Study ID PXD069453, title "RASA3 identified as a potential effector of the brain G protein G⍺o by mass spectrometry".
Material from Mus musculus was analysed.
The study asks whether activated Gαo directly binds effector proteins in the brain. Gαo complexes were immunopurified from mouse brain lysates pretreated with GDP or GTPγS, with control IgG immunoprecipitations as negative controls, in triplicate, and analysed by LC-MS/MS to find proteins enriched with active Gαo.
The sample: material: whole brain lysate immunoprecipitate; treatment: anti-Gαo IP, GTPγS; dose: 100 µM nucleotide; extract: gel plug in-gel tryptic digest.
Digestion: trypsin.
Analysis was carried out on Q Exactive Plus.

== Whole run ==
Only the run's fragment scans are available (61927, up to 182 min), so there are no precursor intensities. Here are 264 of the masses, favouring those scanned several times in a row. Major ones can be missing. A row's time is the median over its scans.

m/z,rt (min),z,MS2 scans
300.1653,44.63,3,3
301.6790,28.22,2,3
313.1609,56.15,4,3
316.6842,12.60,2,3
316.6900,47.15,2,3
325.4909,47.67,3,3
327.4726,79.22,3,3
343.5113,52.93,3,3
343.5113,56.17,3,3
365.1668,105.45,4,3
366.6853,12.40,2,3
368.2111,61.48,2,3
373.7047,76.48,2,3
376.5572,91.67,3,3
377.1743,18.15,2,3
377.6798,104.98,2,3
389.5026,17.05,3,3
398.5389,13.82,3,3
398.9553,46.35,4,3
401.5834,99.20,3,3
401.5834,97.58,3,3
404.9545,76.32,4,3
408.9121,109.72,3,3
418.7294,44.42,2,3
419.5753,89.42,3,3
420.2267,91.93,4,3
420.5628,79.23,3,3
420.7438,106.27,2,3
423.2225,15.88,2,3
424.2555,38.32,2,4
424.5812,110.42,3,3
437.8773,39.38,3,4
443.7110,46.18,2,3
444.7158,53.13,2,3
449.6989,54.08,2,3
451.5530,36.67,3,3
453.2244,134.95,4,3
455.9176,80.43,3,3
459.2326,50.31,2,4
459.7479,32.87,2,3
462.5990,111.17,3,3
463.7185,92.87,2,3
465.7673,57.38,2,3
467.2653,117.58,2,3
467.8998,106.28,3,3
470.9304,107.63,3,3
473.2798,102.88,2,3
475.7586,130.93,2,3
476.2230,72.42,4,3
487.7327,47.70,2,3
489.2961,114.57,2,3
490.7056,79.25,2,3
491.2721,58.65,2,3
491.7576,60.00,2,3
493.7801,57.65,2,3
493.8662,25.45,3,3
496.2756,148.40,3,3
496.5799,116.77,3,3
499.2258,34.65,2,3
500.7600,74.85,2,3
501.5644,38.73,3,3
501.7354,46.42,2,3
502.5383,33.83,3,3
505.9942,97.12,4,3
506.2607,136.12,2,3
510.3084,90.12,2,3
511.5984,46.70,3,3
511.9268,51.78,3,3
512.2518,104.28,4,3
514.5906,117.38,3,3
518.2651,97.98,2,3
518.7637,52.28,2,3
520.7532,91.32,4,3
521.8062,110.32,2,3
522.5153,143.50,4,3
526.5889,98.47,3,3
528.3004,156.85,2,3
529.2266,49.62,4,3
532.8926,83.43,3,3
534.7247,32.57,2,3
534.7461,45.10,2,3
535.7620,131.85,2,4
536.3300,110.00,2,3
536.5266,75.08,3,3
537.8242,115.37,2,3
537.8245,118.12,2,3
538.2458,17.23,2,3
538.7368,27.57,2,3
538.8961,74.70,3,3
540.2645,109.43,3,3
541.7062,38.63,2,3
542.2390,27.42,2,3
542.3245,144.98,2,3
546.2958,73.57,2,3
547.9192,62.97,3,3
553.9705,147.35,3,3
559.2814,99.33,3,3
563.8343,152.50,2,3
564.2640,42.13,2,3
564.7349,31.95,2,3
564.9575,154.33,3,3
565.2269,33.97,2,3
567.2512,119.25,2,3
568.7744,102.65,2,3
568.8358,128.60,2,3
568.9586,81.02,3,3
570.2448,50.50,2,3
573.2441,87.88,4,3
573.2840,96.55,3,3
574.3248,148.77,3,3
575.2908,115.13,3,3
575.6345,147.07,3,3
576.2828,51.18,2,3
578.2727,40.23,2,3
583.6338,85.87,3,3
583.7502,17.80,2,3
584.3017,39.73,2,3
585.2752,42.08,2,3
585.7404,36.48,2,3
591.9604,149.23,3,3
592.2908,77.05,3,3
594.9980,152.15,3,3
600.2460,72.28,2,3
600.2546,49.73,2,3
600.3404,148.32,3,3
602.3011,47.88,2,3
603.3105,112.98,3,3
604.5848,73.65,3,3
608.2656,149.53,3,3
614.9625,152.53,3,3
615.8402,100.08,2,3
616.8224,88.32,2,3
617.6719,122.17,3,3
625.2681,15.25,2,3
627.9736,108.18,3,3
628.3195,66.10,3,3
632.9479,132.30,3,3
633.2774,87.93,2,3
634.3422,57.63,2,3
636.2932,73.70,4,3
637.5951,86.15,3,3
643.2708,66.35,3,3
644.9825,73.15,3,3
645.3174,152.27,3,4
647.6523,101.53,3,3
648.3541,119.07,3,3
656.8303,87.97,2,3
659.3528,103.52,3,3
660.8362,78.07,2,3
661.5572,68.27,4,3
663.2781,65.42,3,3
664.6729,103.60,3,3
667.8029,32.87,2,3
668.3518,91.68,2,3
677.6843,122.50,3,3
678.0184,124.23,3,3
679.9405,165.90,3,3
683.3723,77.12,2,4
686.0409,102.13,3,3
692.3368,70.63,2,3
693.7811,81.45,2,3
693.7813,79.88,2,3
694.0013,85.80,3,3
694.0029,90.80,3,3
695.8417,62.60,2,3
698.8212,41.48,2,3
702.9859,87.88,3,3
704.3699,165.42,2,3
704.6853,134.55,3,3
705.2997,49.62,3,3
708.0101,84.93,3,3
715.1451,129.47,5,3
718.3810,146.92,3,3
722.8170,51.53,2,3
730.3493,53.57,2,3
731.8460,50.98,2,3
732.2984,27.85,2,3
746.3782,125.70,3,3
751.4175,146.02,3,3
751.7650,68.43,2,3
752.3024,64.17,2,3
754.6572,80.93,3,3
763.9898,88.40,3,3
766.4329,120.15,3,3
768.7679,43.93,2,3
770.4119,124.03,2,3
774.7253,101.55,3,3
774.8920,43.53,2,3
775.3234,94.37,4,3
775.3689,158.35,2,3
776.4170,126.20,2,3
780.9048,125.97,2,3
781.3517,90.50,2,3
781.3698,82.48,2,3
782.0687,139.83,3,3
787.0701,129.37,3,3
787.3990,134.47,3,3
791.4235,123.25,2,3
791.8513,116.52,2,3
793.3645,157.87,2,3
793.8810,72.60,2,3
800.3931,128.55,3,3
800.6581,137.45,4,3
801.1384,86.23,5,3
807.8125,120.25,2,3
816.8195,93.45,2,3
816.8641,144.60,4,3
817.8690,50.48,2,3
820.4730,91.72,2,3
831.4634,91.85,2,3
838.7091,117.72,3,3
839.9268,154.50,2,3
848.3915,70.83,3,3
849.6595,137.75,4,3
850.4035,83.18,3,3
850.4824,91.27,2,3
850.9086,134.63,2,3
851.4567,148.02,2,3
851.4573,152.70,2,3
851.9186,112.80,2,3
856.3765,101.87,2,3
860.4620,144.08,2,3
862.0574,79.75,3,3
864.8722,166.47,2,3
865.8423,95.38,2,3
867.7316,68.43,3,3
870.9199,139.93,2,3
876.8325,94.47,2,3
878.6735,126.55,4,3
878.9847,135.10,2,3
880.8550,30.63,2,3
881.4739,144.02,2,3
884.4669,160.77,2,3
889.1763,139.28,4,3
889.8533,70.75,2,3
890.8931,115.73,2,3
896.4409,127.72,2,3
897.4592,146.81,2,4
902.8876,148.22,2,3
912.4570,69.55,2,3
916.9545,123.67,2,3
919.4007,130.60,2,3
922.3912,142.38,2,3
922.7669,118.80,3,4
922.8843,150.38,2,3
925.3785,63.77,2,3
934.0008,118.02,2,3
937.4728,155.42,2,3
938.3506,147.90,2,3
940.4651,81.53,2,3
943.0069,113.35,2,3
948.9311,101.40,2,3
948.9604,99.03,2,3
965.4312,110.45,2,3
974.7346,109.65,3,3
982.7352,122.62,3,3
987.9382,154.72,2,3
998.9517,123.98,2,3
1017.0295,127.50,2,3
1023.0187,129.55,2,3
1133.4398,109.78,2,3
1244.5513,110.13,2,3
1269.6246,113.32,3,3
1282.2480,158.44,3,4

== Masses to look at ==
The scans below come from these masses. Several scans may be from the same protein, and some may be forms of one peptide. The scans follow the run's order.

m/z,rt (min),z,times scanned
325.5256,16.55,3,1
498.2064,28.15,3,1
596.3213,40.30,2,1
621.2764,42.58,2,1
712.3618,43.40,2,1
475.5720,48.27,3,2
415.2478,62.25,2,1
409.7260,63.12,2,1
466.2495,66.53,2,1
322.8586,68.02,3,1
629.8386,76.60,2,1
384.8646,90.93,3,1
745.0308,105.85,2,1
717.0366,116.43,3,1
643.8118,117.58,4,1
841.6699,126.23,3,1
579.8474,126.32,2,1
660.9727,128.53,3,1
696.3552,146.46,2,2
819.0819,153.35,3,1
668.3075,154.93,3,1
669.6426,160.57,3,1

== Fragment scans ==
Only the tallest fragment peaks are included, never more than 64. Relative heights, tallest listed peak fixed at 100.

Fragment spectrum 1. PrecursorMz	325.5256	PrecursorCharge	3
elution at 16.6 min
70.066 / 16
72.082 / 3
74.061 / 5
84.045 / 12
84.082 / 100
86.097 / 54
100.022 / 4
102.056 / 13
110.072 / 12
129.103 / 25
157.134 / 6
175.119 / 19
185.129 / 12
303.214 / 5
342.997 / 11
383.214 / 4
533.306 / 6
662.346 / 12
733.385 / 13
Fragment ions: 175.119 [y1] | 303.214 [y2] | 533.306 [y4] | 662.346 [y5] | 733.385 [y6] | 74.061 [immonium T] | 84.045 [immonium E-H2O] | 84.082 [immonium K-NH3] | 86.097 [immonium L/I] | 102.056 [immonium E]
Ranked matches:
* KLAETEKR, 99%

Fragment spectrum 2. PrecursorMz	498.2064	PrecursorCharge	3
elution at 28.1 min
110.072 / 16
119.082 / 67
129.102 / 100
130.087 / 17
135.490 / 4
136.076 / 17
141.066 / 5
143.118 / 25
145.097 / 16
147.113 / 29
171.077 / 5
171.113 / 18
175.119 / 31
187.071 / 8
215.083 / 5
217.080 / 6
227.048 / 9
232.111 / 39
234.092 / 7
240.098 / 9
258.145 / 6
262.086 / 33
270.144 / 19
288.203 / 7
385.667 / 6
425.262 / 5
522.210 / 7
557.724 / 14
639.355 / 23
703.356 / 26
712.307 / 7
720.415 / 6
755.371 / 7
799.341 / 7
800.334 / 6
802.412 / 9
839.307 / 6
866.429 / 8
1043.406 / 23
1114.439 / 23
Fragment ions: nothing assigned
Ranked matches: no peptide assigned

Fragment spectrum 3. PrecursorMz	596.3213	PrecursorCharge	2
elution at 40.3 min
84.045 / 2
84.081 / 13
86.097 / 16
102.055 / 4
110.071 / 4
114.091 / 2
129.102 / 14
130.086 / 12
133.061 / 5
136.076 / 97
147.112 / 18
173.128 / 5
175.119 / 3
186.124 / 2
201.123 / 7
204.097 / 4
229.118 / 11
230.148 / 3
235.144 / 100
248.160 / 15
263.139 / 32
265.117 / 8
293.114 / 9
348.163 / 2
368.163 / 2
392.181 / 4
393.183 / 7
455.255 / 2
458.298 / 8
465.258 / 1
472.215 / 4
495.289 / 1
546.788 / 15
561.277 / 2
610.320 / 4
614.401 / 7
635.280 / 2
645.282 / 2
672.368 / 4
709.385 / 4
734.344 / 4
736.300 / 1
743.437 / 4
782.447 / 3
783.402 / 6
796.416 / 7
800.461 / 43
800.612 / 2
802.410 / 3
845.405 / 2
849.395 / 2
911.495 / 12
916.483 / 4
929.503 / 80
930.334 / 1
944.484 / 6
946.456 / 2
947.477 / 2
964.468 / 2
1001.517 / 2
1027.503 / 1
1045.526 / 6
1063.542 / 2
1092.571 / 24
Fragment ions: 147.112 [y1] | 248.160 [y2] | 458.298 [y4] | 614.401 [y5] | 743.437 [y6] | 800.461 [y7] | 929.503 [y8] | 465.258 [y8(2+)] | 1092.571 [y9] | 546.788 [y9(2+)] | 263.139 [b2] | 392.181 [b3] | 734.344 [b6] | 944.484 [b8] | 1045.526 [b9] | 129.102 [y1-H2O] | 130.086 [y1-NH3] | 230.148 [y2-H2O] | 782.447 [y7-H2O] | 911.495 [y8-H2O] | 235.144 [a2] | 916.483 [a8] | 265.117 [internal YE-CO] | 293.114 [internal YE] | 472.215 [internal EGER] | 84.045 [immonium E-H2O] | 84.081 [immonium K-NH3] | 86.097 [immonium L/I] | 102.055 [immonium E] | 136.076 [immonium Y]
Ranked matches:
* VYEGERPLTK, 99%

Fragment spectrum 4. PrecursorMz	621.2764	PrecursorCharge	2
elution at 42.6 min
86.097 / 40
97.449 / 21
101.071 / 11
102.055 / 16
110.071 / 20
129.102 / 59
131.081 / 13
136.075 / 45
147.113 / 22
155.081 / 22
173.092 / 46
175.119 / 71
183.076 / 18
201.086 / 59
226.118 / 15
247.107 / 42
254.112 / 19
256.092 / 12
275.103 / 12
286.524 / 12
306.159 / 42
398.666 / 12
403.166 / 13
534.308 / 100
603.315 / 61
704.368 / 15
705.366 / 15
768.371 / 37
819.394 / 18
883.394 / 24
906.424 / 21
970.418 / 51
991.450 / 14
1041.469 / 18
Fragment ions: 175.119 [y1] | 534.308 [y4] | 768.371 [y6] | 883.394 [y7] | 970.418 [y8] | 1041.469 [y9] | 201.086 [b2] | 603.315 [y5-H2O] | 704.368 [y6-CH4SO] | 819.394 [y7-CH4SO] | 183.076 [b2-H2O] | 254.112 [b3-H2O] | 102.055 [a1] | 173.092 [a2] | 136.075 [immonium Y]
Ranked matches:
* EAASDM(+15.99)SPYVR, 99%

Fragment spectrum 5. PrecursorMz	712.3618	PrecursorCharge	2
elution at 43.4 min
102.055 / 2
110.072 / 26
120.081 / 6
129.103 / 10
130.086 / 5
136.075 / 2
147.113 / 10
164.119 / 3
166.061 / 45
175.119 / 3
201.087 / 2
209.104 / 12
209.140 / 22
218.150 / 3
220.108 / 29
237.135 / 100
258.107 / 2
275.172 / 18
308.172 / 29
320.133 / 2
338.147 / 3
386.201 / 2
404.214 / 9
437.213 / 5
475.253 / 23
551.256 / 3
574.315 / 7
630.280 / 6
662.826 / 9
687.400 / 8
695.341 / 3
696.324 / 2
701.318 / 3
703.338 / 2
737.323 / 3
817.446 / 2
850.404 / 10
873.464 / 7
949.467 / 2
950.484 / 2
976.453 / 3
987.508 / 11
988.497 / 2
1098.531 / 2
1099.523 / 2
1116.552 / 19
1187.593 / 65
Fragment ions: 147.113 [y1] | 218.150 [y2] | 275.172 [y3] | 404.214 [y4] | 475.253 [y5] | 574.315 [y6] | 687.400 [y7] | 873.464 [y9] | 987.508 [y10] | 1116.552 [y11] | 1187.593 [y12] | 662.826 [y13(2+)] | 237.135 [b2] | 308.172 [b3] | 437.213 [b4] | 551.256 [b5] | 737.323 [b7] | 850.404 [b8] | 949.467 [b9] | 129.103 [y1-H2O] | 130.086 [y1-NH3] | 386.201 [y4-H2O] | 1098.531 [y11-H2O] | 1099.523 [y11-NH3] | 209.140 [a2] | 201.087 [internal AE] | 209.104 [internal HA] | 258.107 [internal AEG] | 320.133 [internal HAE-H2O] | 338.147 [internal HAE] | 102.055 [immonium E] | 110.072 [immonium H]
Ranked matches:
* VHAENGELVAEGAK, 99%

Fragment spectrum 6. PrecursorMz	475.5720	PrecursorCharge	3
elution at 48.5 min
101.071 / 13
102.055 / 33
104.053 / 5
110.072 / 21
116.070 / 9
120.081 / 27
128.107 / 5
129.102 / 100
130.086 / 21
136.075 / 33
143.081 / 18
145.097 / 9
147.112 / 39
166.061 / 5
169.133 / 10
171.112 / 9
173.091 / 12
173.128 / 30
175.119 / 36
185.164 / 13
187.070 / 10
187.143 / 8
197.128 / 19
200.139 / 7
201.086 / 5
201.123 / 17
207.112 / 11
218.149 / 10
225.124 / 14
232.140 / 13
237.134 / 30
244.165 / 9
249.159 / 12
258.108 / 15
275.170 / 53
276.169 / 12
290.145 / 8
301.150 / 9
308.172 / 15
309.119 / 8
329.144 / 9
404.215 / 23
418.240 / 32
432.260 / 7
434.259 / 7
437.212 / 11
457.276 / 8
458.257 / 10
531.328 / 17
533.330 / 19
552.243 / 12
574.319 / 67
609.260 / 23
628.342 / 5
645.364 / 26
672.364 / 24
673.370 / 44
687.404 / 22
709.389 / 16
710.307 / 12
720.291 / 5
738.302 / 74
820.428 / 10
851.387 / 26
Against scan 5, this peptide measures about 0.99 Da heavier. Recurring here: that scan's b3, b4, y1, y2, y3, y4, y6 and y7. Moved by the same mass: scan 5's b5 to 552.243, b7 to 738.302, b8 to 851.387.
Fragment ions: 147.112 [y1] | 218.149 [y2] | 275.170 [y3] | 404.215 [y4] | 574.319 [y6] | 687.404 [y7] | 237.134 [b2] | 308.172 [b3] | 437.212 [b4] | 552.243 [b5] | 609.260 [b6] | 738.302 [b7] | 851.387 [b8] | 129.102 [y1-H2O] | 130.086 [y1-NH3] | 200.139 [y2-H2O] | 201.123 [y2-NH3] | 720.291 [b7-H2O] | 710.307 [a7] | 258.108 [internal AEG] | 329.144 [internal AEGA] | 102.055 [immonium E] | 110.072 [immonium H]
Ranked matches:
* VHAEN(+0.98)GELVAEGAK, 99%

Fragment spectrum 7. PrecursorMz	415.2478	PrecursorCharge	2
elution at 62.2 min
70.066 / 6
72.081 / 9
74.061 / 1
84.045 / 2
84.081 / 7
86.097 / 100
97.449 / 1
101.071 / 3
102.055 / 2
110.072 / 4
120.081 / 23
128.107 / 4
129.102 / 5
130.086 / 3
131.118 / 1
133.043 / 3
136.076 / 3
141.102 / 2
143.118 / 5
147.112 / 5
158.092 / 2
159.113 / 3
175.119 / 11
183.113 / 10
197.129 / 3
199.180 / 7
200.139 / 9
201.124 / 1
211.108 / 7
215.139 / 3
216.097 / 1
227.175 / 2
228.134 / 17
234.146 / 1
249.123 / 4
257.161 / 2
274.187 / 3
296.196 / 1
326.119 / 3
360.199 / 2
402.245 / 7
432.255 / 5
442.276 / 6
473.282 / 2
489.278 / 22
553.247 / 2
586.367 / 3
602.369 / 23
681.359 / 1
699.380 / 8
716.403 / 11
Fragment ions: 175.119 [y1] | 274.187 [y2] | 402.245 [y3] | 489.278 [y4] | 716.403 [y6] | 228.134 [b2] | 158.092 [y1-NH3] | 257.161 [y2-NH3] | 699.380 [y6-NH3] | 211.108 [b2-NH3] | 200.139 [a2] | 183.113 [internal LS-H2O] | 201.124 [internal LS] | 216.097 [internal SQ] | 72.081 [immonium V] | 84.045 [immonium Q-NH3] | 86.097 [immonium L/I] | 101.071 [immonium Q]
Ranked matches:
* LNLSQVR, 99%

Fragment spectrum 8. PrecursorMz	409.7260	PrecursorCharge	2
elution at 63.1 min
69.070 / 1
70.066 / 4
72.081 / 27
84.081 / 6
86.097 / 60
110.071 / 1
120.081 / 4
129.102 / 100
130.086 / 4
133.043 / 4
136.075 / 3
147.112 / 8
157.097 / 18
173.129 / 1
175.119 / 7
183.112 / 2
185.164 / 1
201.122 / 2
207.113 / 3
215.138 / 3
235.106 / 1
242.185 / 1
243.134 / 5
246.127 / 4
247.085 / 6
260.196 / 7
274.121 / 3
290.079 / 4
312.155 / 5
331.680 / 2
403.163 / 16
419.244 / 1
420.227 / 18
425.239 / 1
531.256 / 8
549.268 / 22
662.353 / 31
Fragment ions: 147.112 [y1] | 260.196 [y2] | 420.227 [y3] | 549.268 [y4] | 662.353 [y5] | 331.680 [y5(2+)] | 157.097 [b2] | 130.086 [y1-NH3] | 531.256 [y4-H2O] | 129.102 [a2] | 242.185 [a3] | 215.138 [internal IE-CO] | 243.134 [internal IE] | 246.127 [internal C(+57.02)L-CO] | 274.121 [internal C(+57.02)L] | 290.079 [internal EC(+57.02)] | 403.163 [internal IEC(+57.02)] | 72.081 [immonium V] | 84.081 [immonium K-NH3] | 86.097 [immonium L/I] | 133.043 [immonium C(cam)]
Ranked matches:
* GVIEC(+57.02)LK, 99%

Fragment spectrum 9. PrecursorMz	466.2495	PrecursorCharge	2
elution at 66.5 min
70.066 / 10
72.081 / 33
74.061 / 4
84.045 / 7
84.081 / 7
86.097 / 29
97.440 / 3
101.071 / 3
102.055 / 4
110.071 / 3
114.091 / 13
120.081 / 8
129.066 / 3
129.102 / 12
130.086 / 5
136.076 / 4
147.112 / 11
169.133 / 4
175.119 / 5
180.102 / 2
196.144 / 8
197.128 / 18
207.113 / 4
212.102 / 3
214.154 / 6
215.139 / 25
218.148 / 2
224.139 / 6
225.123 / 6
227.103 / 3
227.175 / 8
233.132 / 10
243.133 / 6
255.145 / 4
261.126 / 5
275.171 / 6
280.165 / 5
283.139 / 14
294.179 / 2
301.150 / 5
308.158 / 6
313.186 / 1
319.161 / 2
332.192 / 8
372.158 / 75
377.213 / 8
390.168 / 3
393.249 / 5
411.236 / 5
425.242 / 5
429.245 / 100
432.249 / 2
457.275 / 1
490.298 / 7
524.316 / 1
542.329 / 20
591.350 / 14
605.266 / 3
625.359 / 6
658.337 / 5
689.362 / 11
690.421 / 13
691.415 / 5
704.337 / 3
Fragment ions: 147.112 [y1] | 218.148 [y2] | 275.171 [y3] | 332.192 [y4] | 429.245 [y5] | 542.329 [y6] | 689.362 [y7] | 243.133 [b2] | 390.168 [b3] | 129.102 [y1-H2O] | 130.086 [y1-NH3] | 225.123 [b2-H2O] | 372.158 [b3-H2O] | 102.055 [a1] | 215.139 [a2] | 101.071 [internal GA-CO] | 129.066 [internal GA] | 212.102 [internal PGG] | 233.132 [internal LM(+15.99)-CO] | 261.126 [internal LM(+15.99)] | 283.139 [internal PGGA] | 70.066 [immonium P] | 84.045 [immonium E-H2O] | 84.081 [immonium K-NH3] | 86.097 [immonium L/I]
Ranked matches:
* ELM(+15.99)IPGGAK, 99%

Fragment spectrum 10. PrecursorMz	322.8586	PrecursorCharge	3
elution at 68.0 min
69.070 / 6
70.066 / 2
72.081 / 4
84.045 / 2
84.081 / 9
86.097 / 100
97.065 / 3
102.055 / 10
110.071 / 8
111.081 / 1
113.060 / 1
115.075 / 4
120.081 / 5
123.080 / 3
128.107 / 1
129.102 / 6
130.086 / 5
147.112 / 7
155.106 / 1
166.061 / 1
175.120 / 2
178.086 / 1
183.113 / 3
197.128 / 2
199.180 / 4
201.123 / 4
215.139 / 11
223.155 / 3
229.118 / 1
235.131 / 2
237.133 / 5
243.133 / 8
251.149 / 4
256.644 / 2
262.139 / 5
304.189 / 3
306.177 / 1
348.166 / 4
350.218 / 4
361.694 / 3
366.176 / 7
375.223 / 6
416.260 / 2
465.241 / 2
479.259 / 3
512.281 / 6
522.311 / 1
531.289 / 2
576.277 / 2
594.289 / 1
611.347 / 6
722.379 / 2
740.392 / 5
Fragment ions: 147.112 [y1] | 262.139 [y2] | 375.223 [y3] | 512.281 [y4] | 256.644 [y4(2+)] | 611.347 [y5] | 306.177 [y5(2+)] | 740.392 [y6] | 129.102 [y1-H2O] | 130.086 [y1-NH3] | 722.379 [y6-H2O] | 361.694 [y6-H2O(2+)] | 199.180 [a2] | 201.123 [internal EV-CO] | 215.139 [internal LE-CO] | 223.155 [internal HI-CO] | 229.118 [internal EV] | 237.133 [internal VH] | 243.133 [internal LE] | 251.149 [internal HI] | 348.166 [internal EVH-H2O] | 350.218 [internal VHI] | 366.176 [internal EVH] | 465.241 [internal VHID] | 479.259 [internal LEVH] | 72.081 [immonium V] | 84.045 [immonium E-H2O] | 84.081 [immonium K-NH3] | 86.097 [immonium L/I] | 102.055 [immonium E] | 110.071 [immonium H]
Ranked matches:
* ILEVHIDK, 99%

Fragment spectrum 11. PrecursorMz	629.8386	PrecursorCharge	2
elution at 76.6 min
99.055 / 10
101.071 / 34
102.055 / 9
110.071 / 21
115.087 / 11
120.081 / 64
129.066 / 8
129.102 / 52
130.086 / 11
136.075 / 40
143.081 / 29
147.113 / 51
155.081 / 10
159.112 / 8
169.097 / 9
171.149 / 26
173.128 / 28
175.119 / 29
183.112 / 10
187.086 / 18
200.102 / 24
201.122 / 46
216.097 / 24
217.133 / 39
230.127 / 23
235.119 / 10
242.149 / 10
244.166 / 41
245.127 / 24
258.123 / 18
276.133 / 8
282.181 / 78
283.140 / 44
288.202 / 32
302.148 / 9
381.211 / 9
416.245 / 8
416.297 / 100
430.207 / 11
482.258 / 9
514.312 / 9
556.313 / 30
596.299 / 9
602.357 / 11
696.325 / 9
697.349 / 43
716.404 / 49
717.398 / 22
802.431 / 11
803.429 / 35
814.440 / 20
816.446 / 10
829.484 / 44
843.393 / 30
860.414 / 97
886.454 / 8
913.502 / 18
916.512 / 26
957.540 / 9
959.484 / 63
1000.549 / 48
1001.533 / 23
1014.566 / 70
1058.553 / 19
Fragment ions: 147.113 [y1] | 381.211 [y3] | 482.258 [y4] | 596.299 [y5] | 697.349 [y6] | 860.414 [y7] | 959.484 [y8] | 1058.553 [y9] | 201.122 [b2] | 129.102 [y1-H2O] | 130.086 [y1-NH3] | 843.393 [y7-NH3] | 183.112 [b2-H2O] | 282.181 [b3-H2O] | 173.128 [a2] | 136.075 [immonium Y]
Ranked matches:
* LSVVYTNTYAK, 99%

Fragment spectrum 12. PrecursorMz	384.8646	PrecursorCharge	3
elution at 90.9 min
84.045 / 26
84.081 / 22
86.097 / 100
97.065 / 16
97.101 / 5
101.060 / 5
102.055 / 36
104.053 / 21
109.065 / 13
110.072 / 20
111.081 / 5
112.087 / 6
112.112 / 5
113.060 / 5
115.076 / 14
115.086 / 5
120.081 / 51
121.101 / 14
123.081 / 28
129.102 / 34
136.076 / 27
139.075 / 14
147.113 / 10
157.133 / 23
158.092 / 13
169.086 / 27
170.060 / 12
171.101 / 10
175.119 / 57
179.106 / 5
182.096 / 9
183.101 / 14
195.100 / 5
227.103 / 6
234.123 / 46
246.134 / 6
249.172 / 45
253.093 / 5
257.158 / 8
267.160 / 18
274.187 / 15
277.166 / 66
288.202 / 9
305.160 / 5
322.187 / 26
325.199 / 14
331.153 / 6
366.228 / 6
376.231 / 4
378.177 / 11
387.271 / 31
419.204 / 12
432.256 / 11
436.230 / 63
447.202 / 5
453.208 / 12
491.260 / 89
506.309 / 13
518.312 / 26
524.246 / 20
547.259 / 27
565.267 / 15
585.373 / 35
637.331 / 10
Fragment ions: 175.119 [y1] | 322.187 [y2] | 436.230 [y3] | 565.267 [y4] | 277.166 [b2] | 376.231 [b3] | 491.260 [b4] | 246.134 [b4(2+)] | 158.092 [y1-NH3] | 305.160 [y2-NH3] | 419.204 [y3-NH3] | 547.259 [y4-H2O] | 112.112 [a1] | 249.172 [a2] | 227.103 [internal PE] | 84.045 [immonium E-H2O] | 86.097 [immonium L/I] | 102.055 [immonium E] | 110.072 [immonium H] | 112.087 [immonium R-NH3] | 120.081 [immonium F]
Ranked matches:
* (+26.02)-LHVDPENFR, 85%

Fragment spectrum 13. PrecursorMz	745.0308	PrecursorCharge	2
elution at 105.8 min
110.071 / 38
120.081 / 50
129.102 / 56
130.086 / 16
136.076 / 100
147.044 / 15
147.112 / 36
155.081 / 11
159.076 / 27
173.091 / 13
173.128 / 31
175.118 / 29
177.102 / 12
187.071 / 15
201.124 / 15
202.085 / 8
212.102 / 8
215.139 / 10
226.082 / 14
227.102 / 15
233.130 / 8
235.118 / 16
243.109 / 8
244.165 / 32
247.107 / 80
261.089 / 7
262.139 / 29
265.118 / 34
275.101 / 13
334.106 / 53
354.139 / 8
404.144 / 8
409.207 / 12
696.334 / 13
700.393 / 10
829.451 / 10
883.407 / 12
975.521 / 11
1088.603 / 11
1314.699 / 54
Fragment ions: nothing assigned
Ranked matches: unidentified

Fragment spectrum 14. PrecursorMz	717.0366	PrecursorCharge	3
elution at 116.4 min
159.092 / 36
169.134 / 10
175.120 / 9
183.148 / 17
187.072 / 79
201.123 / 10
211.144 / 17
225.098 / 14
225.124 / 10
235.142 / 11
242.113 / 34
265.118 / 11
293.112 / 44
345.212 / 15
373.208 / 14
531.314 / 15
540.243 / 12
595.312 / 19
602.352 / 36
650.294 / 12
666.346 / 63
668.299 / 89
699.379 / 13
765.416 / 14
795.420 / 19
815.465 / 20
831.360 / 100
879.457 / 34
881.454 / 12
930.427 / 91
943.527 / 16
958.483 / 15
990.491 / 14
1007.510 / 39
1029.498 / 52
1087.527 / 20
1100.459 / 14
Fragment ions: 595.312 [y5] | 666.346 [y6] | 765.416 [y7] | 879.457 [y8] | 1007.510 [y9] | 225.098 [b2] | 540.243 [b5] | 668.299 [b6] | 831.360 [b7] | 930.427 [b8] | 1029.498 [b9] | 531.314 [y5-CH4SO] | 602.352 [y6-CH4SO] | 815.465 [y8-CH4SO] | 990.491 [y9-NH3] | 650.294 [b6-H2O] | 201.123 [internal SI]
Ranked matches:
* SHSEVQYVVLQNVATM(+15.99)SIK, 99%

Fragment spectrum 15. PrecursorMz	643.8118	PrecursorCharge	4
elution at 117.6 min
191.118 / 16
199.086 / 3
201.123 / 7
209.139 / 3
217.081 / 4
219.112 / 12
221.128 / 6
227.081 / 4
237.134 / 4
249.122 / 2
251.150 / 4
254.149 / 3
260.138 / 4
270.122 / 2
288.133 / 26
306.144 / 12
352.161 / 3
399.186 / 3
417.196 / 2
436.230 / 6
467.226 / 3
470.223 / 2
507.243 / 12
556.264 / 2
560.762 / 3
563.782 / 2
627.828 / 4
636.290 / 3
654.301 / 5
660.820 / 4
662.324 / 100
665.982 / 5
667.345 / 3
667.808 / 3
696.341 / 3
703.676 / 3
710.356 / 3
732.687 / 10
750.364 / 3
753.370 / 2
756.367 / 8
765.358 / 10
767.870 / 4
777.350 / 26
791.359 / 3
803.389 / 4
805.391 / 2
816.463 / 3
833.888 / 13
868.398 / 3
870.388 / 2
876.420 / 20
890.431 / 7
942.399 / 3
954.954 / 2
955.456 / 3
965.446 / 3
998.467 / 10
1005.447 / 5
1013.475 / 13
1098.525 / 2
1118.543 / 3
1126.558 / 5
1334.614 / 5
Fragment ions: 436.230 [y3] | 662.324 [y5] | 777.350 [y6] | 876.420 [y7] | 1013.475 [y8] | 507.243 [y8(2+)] | 1126.558 [y9] | 563.782 [y9(2+)] | 627.828 [y10(2+)] | 765.358 [y12(2+)] | 833.888 [y13(2+)] | 556.264 [y13(3+)] | 890.431 [y14(2+)] | 954.954 [y15(2+)] | 998.467 [y16(2+)] | 665.982 [y16(3+)] | 703.676 [y17(3+)] | 1098.525 [y18(2+)] | 732.687 [y18(3+)] | 756.367 [y19(3+)] | 805.391 [y20(3+)] | 306.144 [b3] | 288.133 [b3-H2O] | 191.118 [internal FA-CO] | 201.123 [internal SL] | 209.139 [internal HV-CO] | 217.081 [internal SE] | 219.112 [internal FA] | 221.128 [internal TF-CO] | 237.134 [internal HV] | 249.122 [internal TF] | 251.150 [internal LH] | 352.161 [internal HVD] | 417.196 [internal SLSE] | 467.226 [internal SELH] | 955.456 [y15(2+) M+1]
Ranked matches:
* GTFASLSELHC(+57.02)DKLHVDPENFR, 99%

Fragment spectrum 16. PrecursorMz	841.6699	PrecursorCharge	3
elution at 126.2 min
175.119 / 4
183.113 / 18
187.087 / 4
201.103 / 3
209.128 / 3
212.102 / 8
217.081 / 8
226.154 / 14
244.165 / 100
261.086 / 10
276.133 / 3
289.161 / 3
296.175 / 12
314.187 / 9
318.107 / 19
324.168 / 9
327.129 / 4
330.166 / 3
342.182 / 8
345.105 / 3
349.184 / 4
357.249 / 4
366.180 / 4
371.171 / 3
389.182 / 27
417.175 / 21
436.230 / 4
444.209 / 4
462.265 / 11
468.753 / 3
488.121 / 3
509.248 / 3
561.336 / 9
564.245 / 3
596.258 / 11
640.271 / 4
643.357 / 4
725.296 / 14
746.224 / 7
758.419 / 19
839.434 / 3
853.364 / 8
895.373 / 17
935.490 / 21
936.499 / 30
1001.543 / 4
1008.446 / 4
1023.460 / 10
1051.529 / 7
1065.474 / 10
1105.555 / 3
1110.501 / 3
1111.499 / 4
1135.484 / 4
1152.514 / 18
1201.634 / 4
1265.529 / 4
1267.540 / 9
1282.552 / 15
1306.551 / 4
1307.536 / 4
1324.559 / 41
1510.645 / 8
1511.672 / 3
Fragment ions: nothing assigned
Ranked matches: not identified

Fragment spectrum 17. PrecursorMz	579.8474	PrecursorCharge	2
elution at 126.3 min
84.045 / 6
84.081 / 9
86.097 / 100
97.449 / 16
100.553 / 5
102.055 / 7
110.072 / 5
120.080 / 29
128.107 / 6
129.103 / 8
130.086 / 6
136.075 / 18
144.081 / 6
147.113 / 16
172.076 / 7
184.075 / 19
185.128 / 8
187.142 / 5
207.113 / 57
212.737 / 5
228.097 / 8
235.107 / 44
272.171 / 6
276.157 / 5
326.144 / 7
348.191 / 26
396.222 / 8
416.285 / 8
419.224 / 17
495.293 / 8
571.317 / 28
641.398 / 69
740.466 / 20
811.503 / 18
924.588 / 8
Fragment ions: 147.113 [y1] | 416.285 [y4] | 641.398 [y6] | 740.466 [y7] | 811.503 [y8] | 924.588 [y9] | 235.107 [b2] | 348.191 [b3] | 419.224 [b4] | 129.103 [y1-H2O] | 130.086 [y1-NH3] | 207.113 [a2] | 185.128 [internal LA] | 396.222 [internal AVPQ] | 495.293 [internal PQGLV] | 84.045 [immonium Q-NH3] | 84.081 [immonium K-NH3] | 86.097 [immonium L/I] | 120.080 [immonium F]
Ranked matches:
* SFLAVPQGLVK, 99%

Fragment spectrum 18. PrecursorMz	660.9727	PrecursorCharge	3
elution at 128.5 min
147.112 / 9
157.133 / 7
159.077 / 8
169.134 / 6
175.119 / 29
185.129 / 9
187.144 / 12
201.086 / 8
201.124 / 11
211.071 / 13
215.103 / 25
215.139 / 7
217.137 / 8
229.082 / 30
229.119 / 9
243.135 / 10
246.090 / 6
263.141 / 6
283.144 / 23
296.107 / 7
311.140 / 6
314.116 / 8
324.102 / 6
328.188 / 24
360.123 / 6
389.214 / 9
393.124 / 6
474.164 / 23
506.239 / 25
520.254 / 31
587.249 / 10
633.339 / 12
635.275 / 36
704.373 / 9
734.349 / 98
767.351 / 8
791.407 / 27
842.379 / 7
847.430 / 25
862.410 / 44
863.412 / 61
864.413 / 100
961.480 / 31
Fragment ions: 147.112 [y1] | 389.214 [y4] | 520.254 [y5] | 633.339 [y6] | 704.373 [y7] | 791.407 [y8] | 311.140 [b2] | 201.124 [y2-NH3] | 283.144 [a2]
Ranked matches:
* YFDSFGDLSSASAIMGNAK, 90%

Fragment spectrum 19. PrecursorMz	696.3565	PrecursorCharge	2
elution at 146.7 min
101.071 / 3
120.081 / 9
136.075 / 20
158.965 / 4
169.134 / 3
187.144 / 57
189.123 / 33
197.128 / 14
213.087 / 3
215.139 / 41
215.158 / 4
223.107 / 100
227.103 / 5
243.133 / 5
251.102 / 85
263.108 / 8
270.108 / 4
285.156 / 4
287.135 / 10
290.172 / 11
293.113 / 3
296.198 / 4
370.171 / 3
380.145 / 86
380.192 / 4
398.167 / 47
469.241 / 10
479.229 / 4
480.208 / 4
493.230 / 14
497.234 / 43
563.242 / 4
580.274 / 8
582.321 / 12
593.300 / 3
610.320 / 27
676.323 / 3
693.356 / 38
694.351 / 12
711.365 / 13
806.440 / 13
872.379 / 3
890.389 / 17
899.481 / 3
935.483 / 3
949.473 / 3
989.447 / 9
Fragment ions: nothing assigned
Ranked matches: none found

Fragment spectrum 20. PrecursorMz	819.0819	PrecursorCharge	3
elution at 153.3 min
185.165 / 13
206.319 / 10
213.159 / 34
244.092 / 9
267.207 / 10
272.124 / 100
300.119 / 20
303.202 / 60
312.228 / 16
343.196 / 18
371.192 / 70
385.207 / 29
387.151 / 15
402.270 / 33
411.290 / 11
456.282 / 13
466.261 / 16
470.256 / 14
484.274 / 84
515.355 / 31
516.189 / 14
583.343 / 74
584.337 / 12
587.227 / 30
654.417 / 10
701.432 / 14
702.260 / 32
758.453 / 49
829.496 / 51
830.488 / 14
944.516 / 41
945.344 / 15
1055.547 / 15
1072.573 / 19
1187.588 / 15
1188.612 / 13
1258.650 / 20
Fragment ions: 303.202 [y3] | 402.270 [y4] | 515.355 [y5] | 701.432 [y6] | 758.453 [y7] | 829.496 [y8] | 944.516 [y9] | 1072.573 [y10] | 1187.588 [y11] | 1258.650 [y12] | 272.124 [b3] | 371.192 [b4] | 484.274 [b5] | 583.343 [b6] | 1055.547 [y10-NH3] | 466.261 [b5-H2O] | 343.196 [a4] | 456.282 [a5] | 185.165 [internal VL-CO] | 213.159 [internal VL] | 244.092 [internal DQ] | 300.119 [internal PSD] | 312.228 [internal VVL] | 387.151 [internal PSDS] | 516.189 [internal PSDSE] | 587.227 [internal PSDSEA]
Ranked matches:
* GDVVLVVPSDSEADQDAGWLVGVK, 99%

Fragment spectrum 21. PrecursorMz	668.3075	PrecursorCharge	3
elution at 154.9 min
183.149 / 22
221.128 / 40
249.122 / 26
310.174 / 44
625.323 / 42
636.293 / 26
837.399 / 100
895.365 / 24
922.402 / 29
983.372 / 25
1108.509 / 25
Fragment ions: 310.174 [y2] | 625.323 [y5] | 837.399 [y7] | 249.122 [b2] | 922.402 [b7] | 221.128 [a2]
Ranked matches:
* TFDEWKDMIPDLSDYK, 90%

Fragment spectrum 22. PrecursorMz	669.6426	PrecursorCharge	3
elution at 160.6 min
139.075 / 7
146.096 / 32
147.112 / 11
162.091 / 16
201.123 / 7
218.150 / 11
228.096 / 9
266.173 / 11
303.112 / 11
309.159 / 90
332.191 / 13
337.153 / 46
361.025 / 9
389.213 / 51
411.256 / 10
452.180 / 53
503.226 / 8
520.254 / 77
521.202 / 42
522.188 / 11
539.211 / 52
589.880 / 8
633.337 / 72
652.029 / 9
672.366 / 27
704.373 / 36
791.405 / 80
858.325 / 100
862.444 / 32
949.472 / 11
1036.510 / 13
Relative to scan 18, the neutral mass is about 26.01 Da heavier. Shared peaks include scan 18's y1, y4, y5, y6, y7 and y8. Moved by the same mass: that scan's b2 to 337.153.
Fragment ions: 147.112 [y1] | 218.150 [y2] | 332.191 [y3] | 389.213 [y4] | 520.254 [y5] | 633.337 [y6] | 704.373 [y7] | 791.405 [y8] | 862.444 [y9] | 949.472 [y10] | 1036.510 [y11] | 337.153 [b2] | 452.180 [b3] | 539.211 [b4] | 858.325 [b7] | 201.123 [y2-NH3] | 503.226 [y5-NH3] | 521.202 [b4-H2O] | 162.091 [a1] | 309.159 [a2] | 303.112 [internal MGN]
Ranked matches:
* (+26.02)-YFDSFGDLSSASAIMGNAK, 90%

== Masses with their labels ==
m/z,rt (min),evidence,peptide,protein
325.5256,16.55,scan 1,KLAETEKR,Ankfy1
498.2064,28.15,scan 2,no label,-
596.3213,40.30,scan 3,VYEGERPLTK,Hspa5
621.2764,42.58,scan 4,EAASDM(+15.99)SPYVR,Ap3b2
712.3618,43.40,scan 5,VHAENGELVAEGAK,Dpysl5
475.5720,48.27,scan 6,VHAEN(+0.98)GELVAEGAK,Dpysl5
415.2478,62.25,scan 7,LNLSQVR,Ddx1
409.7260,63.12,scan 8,GVIEC(+57.02)LK,Idh3b
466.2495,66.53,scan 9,ELM(+15.99)IPGGAK,Dpysl5
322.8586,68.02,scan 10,ILEVHIDK,Dnaja1
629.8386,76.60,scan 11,LSVVYTNTYAK,Adam22
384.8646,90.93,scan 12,(+26.02)-LHVDPENFR,Hbb-b1 (or a close relative)
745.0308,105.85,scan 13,no label,-
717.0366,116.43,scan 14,SHSEVQYVVLQNVATM(+15.99)SIK,Ap3b2
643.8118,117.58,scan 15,GTFASLSELHC(+57.02)DKLHVDPENFR,Hbb-b1 (or a close relative)
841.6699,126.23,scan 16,no label,-
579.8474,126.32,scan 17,SFLAVPQGLVK,Glmn
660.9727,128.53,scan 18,YFDSFGDLSSASAIMGNAK,Hbb-b1 (or a close relative)
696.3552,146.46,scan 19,no label,-
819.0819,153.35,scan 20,GDVVLVVPSDSEADQDAGWLVGVK,Amph
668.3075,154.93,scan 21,TFDEWKDMIPDLSDYK,Opa1
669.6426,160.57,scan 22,(+26.02)-YFDSFGDLSSASAIMGNAK,Hbb-b1 (or a close relative)

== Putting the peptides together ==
- Scans 4 and 14: 2 peptides of AP-3 complex subunit beta-2 (Ap3b2, Q9JME5). These scans cover residues 152-162 and 350-368 of its 1082 residues.
- Scans 5, 6 and 9: 2 peptides of Dihydropyrimidinase-related protein 5 (Dpysl5, Q9EQF6). These scans cover residues 41-49 and 190-203 of its 564 residues.
- Scans 12, 15, 18 and 22: 3 peptides of Hemoglobin subunit beta-1 (Hbb-b1, P02088). These scans cover residues 42-60 and 84-105 of its 147 residues. 2 of the peptides could also come from a close relative.